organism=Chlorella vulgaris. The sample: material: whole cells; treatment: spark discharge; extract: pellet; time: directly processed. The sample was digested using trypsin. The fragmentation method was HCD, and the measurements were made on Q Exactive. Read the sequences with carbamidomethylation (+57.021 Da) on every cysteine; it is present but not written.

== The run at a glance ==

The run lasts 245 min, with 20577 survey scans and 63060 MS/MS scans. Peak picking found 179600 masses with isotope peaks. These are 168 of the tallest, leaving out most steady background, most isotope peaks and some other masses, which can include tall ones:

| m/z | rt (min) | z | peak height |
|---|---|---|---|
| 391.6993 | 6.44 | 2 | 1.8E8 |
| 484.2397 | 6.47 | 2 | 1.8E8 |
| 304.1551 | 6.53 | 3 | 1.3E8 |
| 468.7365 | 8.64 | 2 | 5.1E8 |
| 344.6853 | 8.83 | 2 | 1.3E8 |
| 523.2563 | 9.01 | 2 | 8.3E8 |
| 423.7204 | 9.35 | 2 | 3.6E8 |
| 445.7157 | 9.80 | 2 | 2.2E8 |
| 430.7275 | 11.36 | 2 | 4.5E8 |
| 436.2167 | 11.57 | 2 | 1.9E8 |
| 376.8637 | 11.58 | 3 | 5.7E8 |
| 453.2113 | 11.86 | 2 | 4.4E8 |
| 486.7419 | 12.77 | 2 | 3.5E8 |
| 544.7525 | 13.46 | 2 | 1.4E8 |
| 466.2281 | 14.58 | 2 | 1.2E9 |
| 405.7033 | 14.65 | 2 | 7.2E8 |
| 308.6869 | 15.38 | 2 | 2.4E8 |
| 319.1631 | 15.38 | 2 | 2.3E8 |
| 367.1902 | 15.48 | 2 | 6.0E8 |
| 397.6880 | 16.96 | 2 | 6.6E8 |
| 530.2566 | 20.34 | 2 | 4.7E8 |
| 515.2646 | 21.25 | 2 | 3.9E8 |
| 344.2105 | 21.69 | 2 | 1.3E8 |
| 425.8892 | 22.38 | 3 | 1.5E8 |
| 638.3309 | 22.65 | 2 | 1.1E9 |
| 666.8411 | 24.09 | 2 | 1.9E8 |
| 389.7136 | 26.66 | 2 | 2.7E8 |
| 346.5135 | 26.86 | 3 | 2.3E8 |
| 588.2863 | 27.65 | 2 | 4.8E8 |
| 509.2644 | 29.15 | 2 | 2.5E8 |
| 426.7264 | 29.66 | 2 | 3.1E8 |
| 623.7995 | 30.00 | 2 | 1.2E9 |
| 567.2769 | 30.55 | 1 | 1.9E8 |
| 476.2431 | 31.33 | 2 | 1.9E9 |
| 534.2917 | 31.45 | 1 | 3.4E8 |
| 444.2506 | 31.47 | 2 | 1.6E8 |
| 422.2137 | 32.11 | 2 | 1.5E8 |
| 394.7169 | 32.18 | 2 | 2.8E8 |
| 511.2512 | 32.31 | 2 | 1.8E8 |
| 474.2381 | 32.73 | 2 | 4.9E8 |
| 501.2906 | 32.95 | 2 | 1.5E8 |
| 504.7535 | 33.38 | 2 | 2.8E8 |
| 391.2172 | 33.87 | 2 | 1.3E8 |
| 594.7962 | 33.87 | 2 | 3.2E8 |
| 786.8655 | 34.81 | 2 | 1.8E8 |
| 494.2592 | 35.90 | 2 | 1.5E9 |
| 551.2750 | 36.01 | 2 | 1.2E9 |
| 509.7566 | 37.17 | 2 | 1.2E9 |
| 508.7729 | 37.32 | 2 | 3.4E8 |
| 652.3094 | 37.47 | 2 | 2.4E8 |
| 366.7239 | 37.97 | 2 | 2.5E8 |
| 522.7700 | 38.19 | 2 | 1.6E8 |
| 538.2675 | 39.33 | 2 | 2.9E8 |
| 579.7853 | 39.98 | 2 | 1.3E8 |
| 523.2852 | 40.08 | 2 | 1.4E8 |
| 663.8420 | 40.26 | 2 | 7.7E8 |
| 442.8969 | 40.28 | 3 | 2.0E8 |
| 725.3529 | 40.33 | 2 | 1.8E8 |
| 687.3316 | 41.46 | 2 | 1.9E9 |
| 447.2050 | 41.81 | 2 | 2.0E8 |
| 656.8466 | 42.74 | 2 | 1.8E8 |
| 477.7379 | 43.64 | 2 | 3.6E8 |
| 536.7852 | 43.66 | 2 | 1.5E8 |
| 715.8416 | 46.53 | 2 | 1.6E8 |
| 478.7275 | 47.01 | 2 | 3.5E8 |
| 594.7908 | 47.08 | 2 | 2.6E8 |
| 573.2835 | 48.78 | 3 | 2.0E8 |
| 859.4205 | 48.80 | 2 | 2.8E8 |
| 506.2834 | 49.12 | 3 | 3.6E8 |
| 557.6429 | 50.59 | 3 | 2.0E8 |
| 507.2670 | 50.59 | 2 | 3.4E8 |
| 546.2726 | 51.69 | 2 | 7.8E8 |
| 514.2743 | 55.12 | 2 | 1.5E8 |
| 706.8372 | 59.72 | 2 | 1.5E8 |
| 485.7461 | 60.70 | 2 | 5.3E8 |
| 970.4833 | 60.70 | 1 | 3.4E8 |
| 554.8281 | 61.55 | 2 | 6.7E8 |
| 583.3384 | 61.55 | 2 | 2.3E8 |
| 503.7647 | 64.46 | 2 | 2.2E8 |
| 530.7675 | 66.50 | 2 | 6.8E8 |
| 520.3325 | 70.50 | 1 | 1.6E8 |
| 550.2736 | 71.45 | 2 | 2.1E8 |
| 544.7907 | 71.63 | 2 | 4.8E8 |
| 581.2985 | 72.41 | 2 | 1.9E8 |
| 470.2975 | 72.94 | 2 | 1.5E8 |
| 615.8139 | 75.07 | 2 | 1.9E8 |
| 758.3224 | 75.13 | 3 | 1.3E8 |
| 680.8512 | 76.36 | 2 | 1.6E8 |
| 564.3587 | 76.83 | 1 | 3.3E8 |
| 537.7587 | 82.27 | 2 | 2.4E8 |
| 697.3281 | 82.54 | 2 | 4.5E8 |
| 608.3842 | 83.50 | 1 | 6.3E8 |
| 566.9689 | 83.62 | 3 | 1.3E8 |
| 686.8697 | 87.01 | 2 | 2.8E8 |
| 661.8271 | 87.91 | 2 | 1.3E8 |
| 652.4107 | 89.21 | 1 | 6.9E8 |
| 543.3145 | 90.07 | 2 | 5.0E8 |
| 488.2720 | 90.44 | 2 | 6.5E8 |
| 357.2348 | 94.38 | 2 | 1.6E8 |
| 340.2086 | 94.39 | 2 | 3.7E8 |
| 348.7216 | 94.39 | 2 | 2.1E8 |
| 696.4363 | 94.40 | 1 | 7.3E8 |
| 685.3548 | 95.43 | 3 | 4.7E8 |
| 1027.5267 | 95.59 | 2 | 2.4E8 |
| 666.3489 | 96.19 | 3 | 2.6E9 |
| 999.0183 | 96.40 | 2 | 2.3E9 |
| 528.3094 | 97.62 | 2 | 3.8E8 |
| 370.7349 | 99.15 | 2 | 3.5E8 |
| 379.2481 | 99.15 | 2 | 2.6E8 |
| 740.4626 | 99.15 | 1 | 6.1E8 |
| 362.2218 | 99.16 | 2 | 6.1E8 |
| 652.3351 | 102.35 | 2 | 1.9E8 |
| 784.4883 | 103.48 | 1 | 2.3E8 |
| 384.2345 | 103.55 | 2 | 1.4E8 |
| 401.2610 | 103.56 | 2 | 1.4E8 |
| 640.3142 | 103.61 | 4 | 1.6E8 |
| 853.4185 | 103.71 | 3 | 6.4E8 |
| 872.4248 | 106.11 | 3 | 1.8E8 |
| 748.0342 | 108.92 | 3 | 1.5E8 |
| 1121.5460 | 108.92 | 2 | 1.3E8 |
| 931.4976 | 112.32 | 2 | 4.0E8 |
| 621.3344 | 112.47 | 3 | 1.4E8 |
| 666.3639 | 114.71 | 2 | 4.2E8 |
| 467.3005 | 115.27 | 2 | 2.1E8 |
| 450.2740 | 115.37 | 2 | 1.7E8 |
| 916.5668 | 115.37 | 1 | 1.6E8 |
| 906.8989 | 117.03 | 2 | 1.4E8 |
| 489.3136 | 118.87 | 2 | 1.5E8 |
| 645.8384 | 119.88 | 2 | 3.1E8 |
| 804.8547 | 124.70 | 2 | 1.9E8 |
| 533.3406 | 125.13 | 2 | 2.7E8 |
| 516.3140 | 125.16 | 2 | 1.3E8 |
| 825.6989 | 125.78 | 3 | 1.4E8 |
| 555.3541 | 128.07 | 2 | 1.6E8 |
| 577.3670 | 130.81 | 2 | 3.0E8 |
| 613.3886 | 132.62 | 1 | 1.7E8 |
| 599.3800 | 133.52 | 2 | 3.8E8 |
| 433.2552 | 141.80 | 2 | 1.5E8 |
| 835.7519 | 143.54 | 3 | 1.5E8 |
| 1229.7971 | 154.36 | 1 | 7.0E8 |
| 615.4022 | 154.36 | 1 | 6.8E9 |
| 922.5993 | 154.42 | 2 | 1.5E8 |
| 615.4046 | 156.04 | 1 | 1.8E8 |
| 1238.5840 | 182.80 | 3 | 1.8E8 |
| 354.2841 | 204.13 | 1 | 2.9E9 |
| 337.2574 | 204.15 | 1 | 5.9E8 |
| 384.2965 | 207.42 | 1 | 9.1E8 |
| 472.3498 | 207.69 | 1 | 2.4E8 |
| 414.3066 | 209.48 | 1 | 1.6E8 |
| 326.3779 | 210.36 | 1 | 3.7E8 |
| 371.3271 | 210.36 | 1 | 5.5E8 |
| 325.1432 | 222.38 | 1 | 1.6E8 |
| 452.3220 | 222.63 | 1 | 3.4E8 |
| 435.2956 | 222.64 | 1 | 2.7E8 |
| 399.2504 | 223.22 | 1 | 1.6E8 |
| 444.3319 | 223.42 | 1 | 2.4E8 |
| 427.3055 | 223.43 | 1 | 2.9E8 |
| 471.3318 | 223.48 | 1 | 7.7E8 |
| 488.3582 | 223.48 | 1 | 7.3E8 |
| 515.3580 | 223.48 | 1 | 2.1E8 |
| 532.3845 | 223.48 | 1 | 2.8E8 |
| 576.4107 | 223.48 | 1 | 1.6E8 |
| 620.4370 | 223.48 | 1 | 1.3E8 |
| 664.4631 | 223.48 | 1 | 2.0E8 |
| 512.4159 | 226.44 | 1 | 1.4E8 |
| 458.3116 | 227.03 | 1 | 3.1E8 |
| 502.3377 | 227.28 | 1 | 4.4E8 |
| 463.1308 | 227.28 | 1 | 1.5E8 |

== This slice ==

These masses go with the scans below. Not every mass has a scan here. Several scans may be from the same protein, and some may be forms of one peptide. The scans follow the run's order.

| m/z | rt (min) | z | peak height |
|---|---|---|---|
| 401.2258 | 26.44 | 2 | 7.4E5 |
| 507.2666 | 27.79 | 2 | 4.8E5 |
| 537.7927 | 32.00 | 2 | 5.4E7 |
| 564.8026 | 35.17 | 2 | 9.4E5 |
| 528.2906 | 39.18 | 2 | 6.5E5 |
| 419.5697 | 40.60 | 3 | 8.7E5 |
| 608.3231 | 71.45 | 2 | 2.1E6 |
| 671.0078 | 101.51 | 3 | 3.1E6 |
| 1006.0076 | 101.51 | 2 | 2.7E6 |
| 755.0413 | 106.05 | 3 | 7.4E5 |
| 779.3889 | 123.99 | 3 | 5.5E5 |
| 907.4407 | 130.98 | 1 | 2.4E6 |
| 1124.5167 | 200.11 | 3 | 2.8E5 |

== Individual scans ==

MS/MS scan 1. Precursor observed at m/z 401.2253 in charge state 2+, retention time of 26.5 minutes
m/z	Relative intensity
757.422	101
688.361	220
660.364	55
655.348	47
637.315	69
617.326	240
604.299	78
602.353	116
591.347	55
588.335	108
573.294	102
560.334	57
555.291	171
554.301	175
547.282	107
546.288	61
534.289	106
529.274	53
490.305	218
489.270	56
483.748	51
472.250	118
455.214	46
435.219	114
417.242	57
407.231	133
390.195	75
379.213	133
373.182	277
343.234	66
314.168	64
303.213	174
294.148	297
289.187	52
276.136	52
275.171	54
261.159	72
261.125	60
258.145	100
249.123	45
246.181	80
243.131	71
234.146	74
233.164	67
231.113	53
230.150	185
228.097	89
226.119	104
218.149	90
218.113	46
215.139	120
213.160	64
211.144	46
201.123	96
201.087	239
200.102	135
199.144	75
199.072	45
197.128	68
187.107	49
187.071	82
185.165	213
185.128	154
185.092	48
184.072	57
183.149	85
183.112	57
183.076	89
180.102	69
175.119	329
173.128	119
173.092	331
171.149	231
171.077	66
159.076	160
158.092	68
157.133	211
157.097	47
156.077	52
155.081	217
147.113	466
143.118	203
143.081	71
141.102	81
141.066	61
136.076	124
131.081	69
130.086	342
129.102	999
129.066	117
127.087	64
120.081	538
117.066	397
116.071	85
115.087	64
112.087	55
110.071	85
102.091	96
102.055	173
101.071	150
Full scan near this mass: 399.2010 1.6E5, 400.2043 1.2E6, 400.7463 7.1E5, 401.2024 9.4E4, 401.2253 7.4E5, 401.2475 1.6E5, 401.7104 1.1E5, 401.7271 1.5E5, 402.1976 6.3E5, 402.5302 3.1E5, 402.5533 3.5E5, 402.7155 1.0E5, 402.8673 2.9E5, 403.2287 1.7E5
Likeliest peptide: LAEAQAAK
ID confidence: highly likely
Assignments:
y1-H2O	129.102
y1	147.113
y1-NH3	130.086
y6	617.326
y7	688.361
a2	157.133
immonium E	102.055
b2	185.128
immonium Q	101.071
y2-NH3	201.123
y2	218.149
b3	314.168
y4	417.242
y3	289.187
b7	655.348

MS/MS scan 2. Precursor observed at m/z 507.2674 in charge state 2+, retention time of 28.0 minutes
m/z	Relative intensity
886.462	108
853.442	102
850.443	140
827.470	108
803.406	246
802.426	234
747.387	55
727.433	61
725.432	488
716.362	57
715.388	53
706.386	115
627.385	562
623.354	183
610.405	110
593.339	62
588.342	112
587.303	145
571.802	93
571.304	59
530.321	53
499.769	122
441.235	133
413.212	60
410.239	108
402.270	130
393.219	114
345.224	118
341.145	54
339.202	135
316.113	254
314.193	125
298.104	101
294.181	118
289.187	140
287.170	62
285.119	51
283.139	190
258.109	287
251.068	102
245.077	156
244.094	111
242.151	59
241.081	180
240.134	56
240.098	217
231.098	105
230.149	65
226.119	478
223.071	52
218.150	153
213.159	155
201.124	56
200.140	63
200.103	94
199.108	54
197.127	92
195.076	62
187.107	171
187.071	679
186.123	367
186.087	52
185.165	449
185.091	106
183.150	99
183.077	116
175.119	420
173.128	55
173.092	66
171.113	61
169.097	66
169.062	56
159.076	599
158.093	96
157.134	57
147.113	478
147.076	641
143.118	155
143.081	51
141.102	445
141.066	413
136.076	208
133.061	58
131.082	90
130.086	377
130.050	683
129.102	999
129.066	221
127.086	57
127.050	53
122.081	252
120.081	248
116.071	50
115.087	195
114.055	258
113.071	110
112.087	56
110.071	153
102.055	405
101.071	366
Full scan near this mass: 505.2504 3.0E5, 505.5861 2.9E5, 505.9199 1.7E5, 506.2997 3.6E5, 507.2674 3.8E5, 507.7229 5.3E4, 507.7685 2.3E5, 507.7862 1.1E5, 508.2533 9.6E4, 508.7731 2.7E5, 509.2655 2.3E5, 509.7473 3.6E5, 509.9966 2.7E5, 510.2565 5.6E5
Likeliest peptide: ADEAPQLAAK
ID confidence: almost certain
Assignments:
y1-H2O	129.102
b2	187.071
a2	159.076
y6	627.385
y1	147.113
immonium E	102.055
y1-NH3	130.086
immonium Q	101.071
b3	316.113
y2	218.150
y3	289.187
int(PQL)	339.202
y4	402.270
y6^2	314.193
int(APQL)	410.239
b3-H2O	298.104
y2-H2O	200.140
b2-H2O	169.062
y2-NH3	201.124

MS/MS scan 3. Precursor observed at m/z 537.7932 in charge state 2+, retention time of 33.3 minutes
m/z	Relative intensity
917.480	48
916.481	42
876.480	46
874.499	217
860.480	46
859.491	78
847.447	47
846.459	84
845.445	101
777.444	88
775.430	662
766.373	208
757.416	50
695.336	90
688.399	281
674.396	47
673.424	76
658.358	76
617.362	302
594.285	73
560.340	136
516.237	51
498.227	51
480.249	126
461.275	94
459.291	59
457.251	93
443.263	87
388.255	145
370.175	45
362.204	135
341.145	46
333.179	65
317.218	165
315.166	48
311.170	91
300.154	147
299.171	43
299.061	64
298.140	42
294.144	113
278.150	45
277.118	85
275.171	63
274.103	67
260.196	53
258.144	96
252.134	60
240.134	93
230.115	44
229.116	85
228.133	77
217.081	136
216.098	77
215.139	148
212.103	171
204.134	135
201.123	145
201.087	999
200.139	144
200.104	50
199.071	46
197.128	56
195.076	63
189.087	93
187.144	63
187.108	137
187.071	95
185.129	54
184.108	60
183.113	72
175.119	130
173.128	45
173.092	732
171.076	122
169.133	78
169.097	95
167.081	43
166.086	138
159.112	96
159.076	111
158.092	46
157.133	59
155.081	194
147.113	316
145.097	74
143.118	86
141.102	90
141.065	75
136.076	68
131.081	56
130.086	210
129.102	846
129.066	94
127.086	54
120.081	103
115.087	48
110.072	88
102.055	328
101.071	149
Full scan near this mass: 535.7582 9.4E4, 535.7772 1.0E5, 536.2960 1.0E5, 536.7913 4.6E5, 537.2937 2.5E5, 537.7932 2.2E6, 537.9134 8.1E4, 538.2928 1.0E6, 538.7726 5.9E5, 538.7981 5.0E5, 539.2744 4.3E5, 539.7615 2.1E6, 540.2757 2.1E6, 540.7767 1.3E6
Likeliest peptide: LEGTNVEKGK
ID confidence: more likely than not
Lower-ranked matches: TAVDAEISLR (less likely); LGETNVEKGK (less likely)
Assignments (best match):
y1-H2O	129.102
y7	775.430
immonium E	102.055
y1	147.113
y1-NH3	130.086
a2	215.139
b3	300.154
y2-NH3	187.108
y5	560.340
y2	204.134
y4	461.275
y4-H2O	443.263
b5-NH3	498.227
y7-H2O	757.416

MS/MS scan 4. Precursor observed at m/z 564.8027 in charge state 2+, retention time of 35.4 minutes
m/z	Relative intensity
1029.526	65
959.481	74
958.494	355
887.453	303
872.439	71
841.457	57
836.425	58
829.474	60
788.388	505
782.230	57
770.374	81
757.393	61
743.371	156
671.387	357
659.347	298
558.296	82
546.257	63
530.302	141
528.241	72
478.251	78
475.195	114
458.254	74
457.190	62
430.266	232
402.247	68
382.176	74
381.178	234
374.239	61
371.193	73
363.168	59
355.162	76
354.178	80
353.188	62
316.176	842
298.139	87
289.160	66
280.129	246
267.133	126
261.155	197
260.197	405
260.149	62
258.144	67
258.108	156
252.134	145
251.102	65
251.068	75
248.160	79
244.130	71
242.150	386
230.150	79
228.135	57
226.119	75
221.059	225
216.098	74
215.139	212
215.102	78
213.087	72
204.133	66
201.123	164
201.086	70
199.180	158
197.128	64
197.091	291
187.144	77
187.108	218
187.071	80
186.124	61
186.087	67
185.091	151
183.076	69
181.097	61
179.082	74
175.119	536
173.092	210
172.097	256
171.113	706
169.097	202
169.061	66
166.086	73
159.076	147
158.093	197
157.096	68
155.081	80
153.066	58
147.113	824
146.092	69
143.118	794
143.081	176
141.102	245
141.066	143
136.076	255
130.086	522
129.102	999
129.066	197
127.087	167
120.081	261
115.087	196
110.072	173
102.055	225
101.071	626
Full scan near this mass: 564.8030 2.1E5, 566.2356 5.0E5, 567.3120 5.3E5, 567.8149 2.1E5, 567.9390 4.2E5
Likeliest peptide: VAAVEEQINR
ID confidence: almost certain
Assignments:
a2	143.118
b2	171.113
immonium Q	101.071
y1	175.119
y6	788.388
b3	242.150
y8	958.494
y7	887.453
y5	659.347
immonium E	102.055
y1-NH3	158.093
y4	530.302
y6-H2O	770.374
int(EQI)	371.193
y3	402.247
y2	289.160
y9	1029.526

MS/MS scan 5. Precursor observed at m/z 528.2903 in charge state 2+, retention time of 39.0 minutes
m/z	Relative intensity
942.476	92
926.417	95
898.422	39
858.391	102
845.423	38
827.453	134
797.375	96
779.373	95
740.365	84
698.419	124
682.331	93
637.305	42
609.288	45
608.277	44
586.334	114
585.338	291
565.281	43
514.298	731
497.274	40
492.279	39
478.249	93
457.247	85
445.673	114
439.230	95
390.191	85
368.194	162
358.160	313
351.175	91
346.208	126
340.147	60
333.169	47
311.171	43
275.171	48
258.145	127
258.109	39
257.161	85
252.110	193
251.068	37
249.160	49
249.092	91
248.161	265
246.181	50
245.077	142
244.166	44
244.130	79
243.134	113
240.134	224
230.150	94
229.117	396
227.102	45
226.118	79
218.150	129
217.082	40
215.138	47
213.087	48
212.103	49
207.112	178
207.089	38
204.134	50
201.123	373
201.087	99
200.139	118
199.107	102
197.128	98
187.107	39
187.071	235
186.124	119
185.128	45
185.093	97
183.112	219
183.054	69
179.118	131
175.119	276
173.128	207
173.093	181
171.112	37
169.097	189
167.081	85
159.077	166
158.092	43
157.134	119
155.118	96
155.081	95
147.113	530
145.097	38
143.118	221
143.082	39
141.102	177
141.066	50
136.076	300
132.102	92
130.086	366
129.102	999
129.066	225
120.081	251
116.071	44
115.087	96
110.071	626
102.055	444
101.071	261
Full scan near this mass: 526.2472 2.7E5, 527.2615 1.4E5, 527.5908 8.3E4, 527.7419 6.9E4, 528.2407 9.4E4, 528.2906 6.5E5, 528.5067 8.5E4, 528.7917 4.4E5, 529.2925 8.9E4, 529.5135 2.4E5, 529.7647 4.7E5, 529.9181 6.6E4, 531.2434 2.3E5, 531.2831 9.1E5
Likeliest peptide: LDELAPAAQK
ID confidence: almost certain
Assignments:
y1-H2O	129.102
y5	514.298
y1	147.113
immonium E	102.055
b2	229.117
a2	201.123
y1-NH3	130.086
b3	358.160
y6	585.338
immonium Q	101.071
int(APA)	240.134
int(PAAQ)	368.194
y8	827.453
y2-NH3	258.145
y3	346.208
y7	698.419
y2-H2O	257.161
b3-H2O	340.147
y2	275.171
int(APAA)	311.171
y5-NH3	497.274

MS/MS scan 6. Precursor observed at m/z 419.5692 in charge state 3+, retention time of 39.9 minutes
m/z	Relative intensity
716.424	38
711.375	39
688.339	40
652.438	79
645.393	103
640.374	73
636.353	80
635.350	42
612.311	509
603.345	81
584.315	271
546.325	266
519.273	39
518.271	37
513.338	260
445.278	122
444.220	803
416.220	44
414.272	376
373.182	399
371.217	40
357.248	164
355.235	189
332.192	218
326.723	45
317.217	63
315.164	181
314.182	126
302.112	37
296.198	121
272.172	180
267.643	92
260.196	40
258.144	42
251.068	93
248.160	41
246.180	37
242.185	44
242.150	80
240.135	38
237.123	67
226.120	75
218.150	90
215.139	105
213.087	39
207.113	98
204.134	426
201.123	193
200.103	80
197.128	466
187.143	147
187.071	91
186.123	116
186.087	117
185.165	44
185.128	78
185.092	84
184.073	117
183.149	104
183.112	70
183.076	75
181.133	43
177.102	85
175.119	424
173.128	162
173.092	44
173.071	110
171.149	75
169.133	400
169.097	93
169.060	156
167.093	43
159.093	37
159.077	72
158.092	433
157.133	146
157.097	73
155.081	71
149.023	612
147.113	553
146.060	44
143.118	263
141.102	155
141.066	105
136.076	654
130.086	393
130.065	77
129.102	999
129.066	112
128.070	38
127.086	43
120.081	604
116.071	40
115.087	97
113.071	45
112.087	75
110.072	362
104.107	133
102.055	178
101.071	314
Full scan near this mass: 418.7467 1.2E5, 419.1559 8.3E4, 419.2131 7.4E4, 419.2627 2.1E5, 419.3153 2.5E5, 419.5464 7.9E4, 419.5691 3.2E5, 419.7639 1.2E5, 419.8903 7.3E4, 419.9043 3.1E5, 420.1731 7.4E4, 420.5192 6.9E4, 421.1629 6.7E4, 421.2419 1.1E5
Likeliest peptide: RTDAPAVTIQGK
ID confidence: almost certain
Assignments:
y1-H2O	129.102
b4	444.220
y1	147.113
b6	612.311
y2	204.134
b3	373.182
y1-NH3	130.086
immonium Q	101.071
a6	584.315
y5	546.325
y3	332.192
y3-NH3	315.164
y3-H2O	314.182
y4	445.278
y2-H2O	186.123
y6	645.393
immonium R-NH3	112.087
b7	711.375
int(APA)	240.135
y7	716.424

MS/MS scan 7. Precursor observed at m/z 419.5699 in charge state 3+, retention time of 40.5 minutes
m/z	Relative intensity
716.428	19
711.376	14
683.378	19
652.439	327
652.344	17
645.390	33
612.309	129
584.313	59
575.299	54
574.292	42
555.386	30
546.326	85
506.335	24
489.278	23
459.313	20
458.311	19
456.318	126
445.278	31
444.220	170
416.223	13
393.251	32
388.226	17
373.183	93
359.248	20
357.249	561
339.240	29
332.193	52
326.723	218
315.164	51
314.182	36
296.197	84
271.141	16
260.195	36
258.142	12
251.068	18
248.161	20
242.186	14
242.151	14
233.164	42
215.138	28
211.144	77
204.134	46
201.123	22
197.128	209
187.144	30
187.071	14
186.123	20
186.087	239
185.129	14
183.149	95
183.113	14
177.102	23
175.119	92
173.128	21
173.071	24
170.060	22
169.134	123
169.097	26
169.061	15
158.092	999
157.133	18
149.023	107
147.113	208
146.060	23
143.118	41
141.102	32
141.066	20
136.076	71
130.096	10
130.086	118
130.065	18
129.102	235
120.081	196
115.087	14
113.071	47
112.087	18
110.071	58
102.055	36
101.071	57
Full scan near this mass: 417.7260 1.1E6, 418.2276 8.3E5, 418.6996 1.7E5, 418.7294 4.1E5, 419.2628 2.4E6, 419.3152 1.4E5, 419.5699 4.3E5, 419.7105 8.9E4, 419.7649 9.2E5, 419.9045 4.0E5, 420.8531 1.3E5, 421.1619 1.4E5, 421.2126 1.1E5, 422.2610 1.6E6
The same precursor as scan 6. Recurring here: scan 6's b7, y1, y2, y3, y4, y5, y6 and y7.
Likeliest peptide: RTDAPAVTIQGK
ID confidence: almost certain
Assignments:
y1-H2O	129.102
y1	147.113
b4	444.220
b6	612.309
y1-NH3	130.086
b3	373.183
y5	546.326
a6	584.313
immonium Q	101.071
y3	332.193
y3-NH3	315.164
y2	204.134
y3-H2O	314.182
y6	645.390
y4	445.278
y2-H2O	186.123
a7	683.378
y7	716.428
immonium R-NH3	112.087
b5^2	271.141
b7	711.376
a4	416.223

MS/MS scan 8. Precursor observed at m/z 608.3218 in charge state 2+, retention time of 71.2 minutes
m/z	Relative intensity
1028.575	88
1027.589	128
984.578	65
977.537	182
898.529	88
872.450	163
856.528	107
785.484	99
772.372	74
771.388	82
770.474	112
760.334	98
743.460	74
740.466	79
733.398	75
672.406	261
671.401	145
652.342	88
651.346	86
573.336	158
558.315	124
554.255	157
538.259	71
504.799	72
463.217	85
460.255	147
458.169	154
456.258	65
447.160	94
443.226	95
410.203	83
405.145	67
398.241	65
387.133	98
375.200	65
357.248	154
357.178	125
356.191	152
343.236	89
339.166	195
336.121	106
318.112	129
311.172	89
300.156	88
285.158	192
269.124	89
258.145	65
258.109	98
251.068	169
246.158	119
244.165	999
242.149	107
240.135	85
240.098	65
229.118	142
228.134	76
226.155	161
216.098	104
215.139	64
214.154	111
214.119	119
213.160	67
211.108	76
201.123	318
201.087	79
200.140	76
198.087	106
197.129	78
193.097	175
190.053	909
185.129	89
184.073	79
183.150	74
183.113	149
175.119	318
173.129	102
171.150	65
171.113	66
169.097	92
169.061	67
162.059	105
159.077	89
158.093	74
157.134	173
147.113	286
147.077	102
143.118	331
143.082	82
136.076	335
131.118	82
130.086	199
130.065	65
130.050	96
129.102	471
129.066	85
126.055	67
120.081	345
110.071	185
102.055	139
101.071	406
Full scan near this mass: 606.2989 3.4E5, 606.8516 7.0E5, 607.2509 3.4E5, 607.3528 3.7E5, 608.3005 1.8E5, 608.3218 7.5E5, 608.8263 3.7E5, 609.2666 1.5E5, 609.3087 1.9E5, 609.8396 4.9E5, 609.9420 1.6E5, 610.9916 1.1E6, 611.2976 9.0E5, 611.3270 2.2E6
Likeliest peptide: (ac)-M(ox)QSAVNAVIPK
ID confidence: almost certain
Assignments:
y2	244.165
b1	190.053
y1-H2O	129.102
immonium Q	101.071
y1	147.113
y1-NH3	130.086
int(AVN)	285.158
y2-H2O	226.155
y3	357.248
b4-H2O	458.169
int(AVNA)	356.191
b2	318.112
a1	162.059
b7	760.334
b3-H2O	387.133
y9	898.529
int(SAV-H2O)	240.135
y7	740.466
y10-H2O^2	504.799
b3	405.145
int(NAVI)	398.241
int(SAV)	258.145

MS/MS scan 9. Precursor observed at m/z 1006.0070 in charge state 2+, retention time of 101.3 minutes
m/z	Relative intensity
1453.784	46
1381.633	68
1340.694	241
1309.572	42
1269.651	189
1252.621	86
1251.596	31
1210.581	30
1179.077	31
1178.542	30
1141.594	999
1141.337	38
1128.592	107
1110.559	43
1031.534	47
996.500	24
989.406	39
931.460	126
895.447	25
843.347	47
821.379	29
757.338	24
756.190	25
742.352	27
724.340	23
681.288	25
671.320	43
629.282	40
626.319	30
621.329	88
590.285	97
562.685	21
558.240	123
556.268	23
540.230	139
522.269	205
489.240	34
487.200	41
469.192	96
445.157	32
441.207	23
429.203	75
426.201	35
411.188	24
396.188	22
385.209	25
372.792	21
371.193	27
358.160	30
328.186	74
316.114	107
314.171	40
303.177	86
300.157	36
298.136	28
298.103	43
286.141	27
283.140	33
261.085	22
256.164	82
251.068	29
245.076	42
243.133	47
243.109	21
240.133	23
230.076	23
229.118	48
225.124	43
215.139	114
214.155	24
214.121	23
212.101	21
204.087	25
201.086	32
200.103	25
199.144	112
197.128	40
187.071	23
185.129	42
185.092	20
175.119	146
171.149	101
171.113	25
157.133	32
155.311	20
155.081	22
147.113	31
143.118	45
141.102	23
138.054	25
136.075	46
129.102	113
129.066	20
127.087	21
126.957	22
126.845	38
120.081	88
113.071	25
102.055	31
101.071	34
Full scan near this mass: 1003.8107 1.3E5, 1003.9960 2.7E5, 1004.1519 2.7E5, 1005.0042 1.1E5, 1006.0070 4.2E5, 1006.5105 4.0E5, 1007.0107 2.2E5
Likeliest peptide: EIEDALAQPLGGNISAEQR
ID confidence: almost certain
Assignments:
y11	1141.594
y13	1340.694
y12	1269.651
y1	175.119
b5-H2O	540.230
y9	931.460
b5	558.240
a2	215.139
int(EDA)	316.114
y5	590.285
b4-H2O	469.192
y12-NH3	1252.621
y2	303.177
int(ALA)	256.164
b2	243.133
y14	1453.784
int(LG-CO)	143.118
b6	671.320
b2-H2O	225.124
int(EDA-H2O)	298.103
int(AL)	185.129
int(ED)	245.076
b4	487.200
int(DAL)	300.157
immonium Q	101.071
int(AE)	201.086
int(AL-CO)	157.133
a1	102.055
int(IED)	358.160
y12-H2O^2	626.319
b7	742.352
int(DALA)	371.193
int(AQ)	200.103
int(LG)	171.113
int(DA)	187.071
b7-H2O	724.340

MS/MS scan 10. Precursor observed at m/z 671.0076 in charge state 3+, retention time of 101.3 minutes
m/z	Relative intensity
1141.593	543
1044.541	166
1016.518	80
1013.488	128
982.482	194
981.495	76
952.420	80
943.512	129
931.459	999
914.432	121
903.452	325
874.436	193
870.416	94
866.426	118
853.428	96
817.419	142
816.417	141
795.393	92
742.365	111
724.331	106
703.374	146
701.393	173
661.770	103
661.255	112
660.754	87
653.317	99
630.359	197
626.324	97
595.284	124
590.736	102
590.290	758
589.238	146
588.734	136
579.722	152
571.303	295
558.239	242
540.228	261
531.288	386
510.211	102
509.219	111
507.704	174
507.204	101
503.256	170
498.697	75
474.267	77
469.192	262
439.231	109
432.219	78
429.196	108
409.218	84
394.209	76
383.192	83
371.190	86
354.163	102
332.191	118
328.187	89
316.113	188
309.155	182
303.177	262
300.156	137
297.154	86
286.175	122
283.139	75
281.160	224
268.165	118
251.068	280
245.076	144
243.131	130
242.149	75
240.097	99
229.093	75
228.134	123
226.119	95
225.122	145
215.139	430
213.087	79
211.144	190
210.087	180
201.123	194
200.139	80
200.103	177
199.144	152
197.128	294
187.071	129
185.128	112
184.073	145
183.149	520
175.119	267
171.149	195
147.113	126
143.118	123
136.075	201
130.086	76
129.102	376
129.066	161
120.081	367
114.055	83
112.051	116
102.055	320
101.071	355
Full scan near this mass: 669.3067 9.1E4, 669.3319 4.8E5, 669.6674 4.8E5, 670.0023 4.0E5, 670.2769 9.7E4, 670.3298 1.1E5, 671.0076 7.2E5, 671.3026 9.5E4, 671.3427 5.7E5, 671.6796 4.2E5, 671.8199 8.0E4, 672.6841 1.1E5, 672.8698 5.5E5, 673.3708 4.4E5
The same neutral mass as scan 9, at another charge and at about the same time. Recurring here: that scan's b2, b5, b7, y1, y2, y5, y9 and y11.
Likeliest peptide: EIEDALAQPLGGNISAEQR
ID confidence: almost certain
Assignments:
y9	931.459
y5	590.290
y11	1141.593
a2	215.139
immonium Q	101.071
a1	102.055
y11^2	571.303
y1	175.119
b4-H2O	469.192
y2	303.177
b5-H2O	540.228
b5	558.239
y8	874.436
int(EDA)	316.113
y4	503.256
y10	1044.541
y6	703.374
b2-H2O	225.122
y7	817.419
int(DAL)	300.156
b2	243.131
int(LGG)	228.134
y9-NH3	914.432
int(PLG)	268.165
b7	742.365
int(PLGGN)	439.231
int(IEDA)	429.196
b3-H2O	354.163
b6-H2O	653.317
y12-H2O^2	626.324
b8	870.416
int(DALA)	371.190
int(AQP)	297.154
y3	432.219
int(GGN)	229.093

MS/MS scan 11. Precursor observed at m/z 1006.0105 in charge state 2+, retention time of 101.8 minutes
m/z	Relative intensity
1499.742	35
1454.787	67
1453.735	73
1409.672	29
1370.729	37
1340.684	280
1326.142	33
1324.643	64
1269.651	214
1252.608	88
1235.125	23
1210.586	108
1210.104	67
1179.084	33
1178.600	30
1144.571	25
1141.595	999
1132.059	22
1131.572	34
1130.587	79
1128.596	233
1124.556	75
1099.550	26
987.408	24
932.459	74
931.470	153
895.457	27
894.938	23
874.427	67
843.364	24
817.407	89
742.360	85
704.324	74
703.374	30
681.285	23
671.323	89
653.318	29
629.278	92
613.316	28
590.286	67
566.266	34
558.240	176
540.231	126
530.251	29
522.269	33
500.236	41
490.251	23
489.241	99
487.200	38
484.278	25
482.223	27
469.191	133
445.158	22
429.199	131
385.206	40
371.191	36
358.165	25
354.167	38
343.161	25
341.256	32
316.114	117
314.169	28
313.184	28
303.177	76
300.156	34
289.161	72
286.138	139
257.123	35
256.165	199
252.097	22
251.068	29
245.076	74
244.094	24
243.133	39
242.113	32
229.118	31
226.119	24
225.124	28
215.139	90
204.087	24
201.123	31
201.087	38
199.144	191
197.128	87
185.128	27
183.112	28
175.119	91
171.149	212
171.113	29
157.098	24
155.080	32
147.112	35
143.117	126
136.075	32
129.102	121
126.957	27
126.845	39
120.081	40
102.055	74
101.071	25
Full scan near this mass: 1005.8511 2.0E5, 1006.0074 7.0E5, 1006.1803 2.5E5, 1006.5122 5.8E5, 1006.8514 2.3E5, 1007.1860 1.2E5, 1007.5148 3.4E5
The same neutral mass as scan 10, at another charge and at about the same time. Recurring here: that scan's y1, y2, y5, y6, y7, y8, y9 and y11.
Likeliest peptide: EIEDALAQPLGGNISAEQR
ID confidence: almost certain
Assignments:
y11	1141.595
y13	1340.684
y12	1269.651
b5	558.240
y9	931.470
b4-H2O	469.191
int(IEDA)	429.199
int(LG-CO)	143.117
b5-H2O	540.231
int(EDA)	316.114
y1	175.119
a2	215.139
y7	817.407
b6	671.323
y12-NH3	1252.608
b7	742.360
y2	303.177
y11-NH3	1124.556
a1	102.055
int(ED)	245.076
y8	874.427
y5	590.286
b2	243.133
b4	487.200
b3-H2O	354.167
int(AE)	201.087
int(DALA)	371.191
int(DAL)	300.156
int(IS)	201.123
y6	703.374
int(LG)	171.113
b6-H2O	653.318
b2-H2O	225.124
int(IS-H2O)	183.112
int(LAQ)	313.184
int(AL)	185.128
immonium Q	101.071
int(QP)	226.119
Likely interfering peptide: VVGIDLGTTNSAVAAM(ox)EGGKPTIITNAEGGR [z=3] - b2 199.144, b3 256.165, y3 289.161, b5 484.278, y5 489.241, y11 1128.596, y14 1370.729

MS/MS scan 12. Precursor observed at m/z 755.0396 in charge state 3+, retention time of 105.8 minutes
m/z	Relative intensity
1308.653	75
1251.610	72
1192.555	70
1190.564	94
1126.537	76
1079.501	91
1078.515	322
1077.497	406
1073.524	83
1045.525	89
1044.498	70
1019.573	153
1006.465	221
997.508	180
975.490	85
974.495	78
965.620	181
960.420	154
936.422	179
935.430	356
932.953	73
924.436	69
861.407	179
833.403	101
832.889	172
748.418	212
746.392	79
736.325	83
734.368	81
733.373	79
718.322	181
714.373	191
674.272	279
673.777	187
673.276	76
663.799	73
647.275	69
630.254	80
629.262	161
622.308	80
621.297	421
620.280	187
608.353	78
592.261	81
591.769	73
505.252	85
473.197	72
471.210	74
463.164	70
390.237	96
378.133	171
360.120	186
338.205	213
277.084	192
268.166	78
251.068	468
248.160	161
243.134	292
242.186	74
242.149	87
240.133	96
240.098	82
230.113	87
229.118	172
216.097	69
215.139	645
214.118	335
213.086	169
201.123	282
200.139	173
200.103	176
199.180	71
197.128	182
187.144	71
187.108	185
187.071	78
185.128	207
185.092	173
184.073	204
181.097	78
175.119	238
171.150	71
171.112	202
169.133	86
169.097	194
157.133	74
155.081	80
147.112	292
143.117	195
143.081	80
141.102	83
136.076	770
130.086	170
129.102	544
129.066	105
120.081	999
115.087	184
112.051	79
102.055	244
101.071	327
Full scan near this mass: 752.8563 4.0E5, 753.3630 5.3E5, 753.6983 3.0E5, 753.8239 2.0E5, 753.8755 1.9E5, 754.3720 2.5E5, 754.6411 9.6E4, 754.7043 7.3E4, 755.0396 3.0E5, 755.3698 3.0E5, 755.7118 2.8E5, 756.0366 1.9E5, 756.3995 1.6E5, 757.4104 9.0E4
Likeliest peptide: EILAASNM(ox)NLIAASDLDDAATK
ID confidence: almost certain
Assignments:
a2	215.139
y1-H2O	129.102
y11	1077.497
y9	935.430
y1	147.112
b2	243.134
a1	102.055
y10	1006.465
b3-H2O	338.205
y6	620.280
y4-NH3^2	187.108
y1-NH3	130.086
y2	248.160
y4	390.237
a10	1045.525
int(AAS)	230.113
y5	505.252
b10	1073.524
y7	733.373
Likely interfering peptide: M(ox)ETITAVPYDILK [z=2] - b2 277.084, b3 378.133, b5 592.261, y6 748.418, y9 1019.573

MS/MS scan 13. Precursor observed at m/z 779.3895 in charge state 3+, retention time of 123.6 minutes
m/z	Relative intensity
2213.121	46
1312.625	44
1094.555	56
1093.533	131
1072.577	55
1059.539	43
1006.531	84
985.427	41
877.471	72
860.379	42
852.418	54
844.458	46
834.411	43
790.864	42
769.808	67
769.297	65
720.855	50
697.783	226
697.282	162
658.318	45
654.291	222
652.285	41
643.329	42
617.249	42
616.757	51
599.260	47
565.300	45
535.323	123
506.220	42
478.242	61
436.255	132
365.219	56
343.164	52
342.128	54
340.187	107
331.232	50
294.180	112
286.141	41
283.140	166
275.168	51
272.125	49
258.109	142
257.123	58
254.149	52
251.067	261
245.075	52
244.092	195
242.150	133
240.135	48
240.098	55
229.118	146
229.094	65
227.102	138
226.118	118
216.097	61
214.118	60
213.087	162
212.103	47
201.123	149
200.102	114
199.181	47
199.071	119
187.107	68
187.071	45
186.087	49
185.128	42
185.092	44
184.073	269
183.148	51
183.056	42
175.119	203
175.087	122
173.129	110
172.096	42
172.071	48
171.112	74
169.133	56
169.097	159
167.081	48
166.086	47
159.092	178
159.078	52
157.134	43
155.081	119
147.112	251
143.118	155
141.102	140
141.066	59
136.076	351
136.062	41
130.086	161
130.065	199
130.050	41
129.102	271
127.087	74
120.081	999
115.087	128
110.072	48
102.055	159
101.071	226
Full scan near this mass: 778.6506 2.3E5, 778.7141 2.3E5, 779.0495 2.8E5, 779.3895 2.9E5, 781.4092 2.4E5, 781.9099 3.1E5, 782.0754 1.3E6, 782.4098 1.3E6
Likeliest peptide: GGAPANFLDVGGNASEDQVVAAFK as its M+2 isotope
ID confidence: highly likely
Assignments:
immonium F	120.081
y1-H2O	129.102
y1	147.112
immonium Q	101.071
b4	283.140
y1-NH3	130.086
immonium E	102.055
int(VAA)	242.150
y4	436.255
y5	535.323
int(GAP)	226.118
y2	294.180
y9	1006.531
y8	877.471
int(GGN)	229.094
int(VGG)	214.118
y3	365.219
b3	186.087
int(DVG)	272.125
int(APA)	240.135
int(PANFLD)	658.318

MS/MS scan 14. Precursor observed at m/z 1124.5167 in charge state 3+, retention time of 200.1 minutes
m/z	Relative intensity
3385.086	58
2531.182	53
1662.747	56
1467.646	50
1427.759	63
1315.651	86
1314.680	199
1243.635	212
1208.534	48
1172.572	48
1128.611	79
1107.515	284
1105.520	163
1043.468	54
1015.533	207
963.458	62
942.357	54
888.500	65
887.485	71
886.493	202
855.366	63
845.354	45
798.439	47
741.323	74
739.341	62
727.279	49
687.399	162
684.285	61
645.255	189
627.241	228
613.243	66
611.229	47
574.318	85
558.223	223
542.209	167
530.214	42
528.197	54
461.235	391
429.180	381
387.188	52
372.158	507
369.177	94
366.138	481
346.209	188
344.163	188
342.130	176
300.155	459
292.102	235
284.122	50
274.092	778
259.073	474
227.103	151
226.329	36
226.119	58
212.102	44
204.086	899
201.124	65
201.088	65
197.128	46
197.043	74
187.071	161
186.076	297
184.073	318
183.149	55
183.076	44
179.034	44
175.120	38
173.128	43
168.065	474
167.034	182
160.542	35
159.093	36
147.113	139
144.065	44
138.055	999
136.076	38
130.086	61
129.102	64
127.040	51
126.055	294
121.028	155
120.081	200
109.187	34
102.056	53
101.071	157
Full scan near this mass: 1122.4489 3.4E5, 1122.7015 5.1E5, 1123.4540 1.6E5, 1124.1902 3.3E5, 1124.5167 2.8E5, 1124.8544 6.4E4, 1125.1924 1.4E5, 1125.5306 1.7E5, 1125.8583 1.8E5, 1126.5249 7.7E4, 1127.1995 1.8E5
Likeliest peptide: not identified

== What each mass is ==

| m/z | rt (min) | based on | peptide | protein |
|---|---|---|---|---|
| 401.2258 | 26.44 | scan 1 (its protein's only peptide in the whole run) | LAEAQAAK | Protein kinase domain-containing protein (A0A9D4TSP3) (rests on one peptide) |
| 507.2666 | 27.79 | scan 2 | ADEAPQLAAK | Succinate--CoA ligase [ADP-forming] subunit beta, mitochondrial (A0A9D4Z2N7) |
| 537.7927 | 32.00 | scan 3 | LEGTNVEKGK (uncertain) | Succinate--CoA ligase [ADP-forming] subunit beta, mitochondrial (A0A9D4Z2N7), if the peptide is right |
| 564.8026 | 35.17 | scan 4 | VAAVEEQINR | Plasma membrane ATPase (A0A9D4YWL6) |
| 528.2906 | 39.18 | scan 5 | LDELAPAAQK | Succinate--CoA ligase [ADP-forming] subunit beta, mitochondrial (A0A9D4Z2N7) |
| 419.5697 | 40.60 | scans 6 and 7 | RTDAPAVTIQGK | Enoyl reductase (ER) domain-containing protein (A0A9D4TTW0) |
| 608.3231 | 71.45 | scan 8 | (ac)-M(ox)QSAVNAVIPK | Enoyl reductase (ER) domain-containing protein (A0A9D4TTW0) |
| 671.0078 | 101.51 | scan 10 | EIEDALAQPLGGNISAEQR | Plasma membrane ATPase (A0A9D4YWL6) |
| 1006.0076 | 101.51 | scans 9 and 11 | EIEDALAQPLGGNISAEQR | Plasma membrane ATPase (A0A9D4YWL6) |
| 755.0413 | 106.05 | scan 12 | EILAASNM(ox)NLIAASDLDDAATK | Succinate--CoA ligase [ADP-forming] subunit beta, mitochondrial (A0A9D4Z2N7) |
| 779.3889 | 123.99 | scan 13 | GGAPANFLDVGGNASEDQVVAAFK as its M+2 isotope | Succinate--CoA ligase [ADP-forming] subunit beta, mitochondrial (A0A9D4Z2N7) |
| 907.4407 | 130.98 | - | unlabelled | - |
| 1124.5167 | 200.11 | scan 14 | unlabelled | - |

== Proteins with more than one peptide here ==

- Scans 2, 5, 12 and 13: 4 peptides of Succinate--CoA ligase [ADP-forming] subunit beta, mitochondrial (D9Q98_001427, A0A9D4Z2N7). These scans cover residues 53-62, 99-108, 311-334 and 390-411 of its 417 residues. Scan 3 may belong here too.
- Scans 4, 9, 10 and 11: 2 peptides of Plasma membrane ATPase (D9Q98_005045, A0A9D4YWL6). These scans cover residues 1222-1231 and 1279-1297 of its 1333 residues.
- Scans 6, 7 and 8: 2 peptides of Enoyl reductase (ER) domain-containing protein (D9Q98_003381, A0A9D4TTW0). These scans cover residues 1-23 of its 427 residues.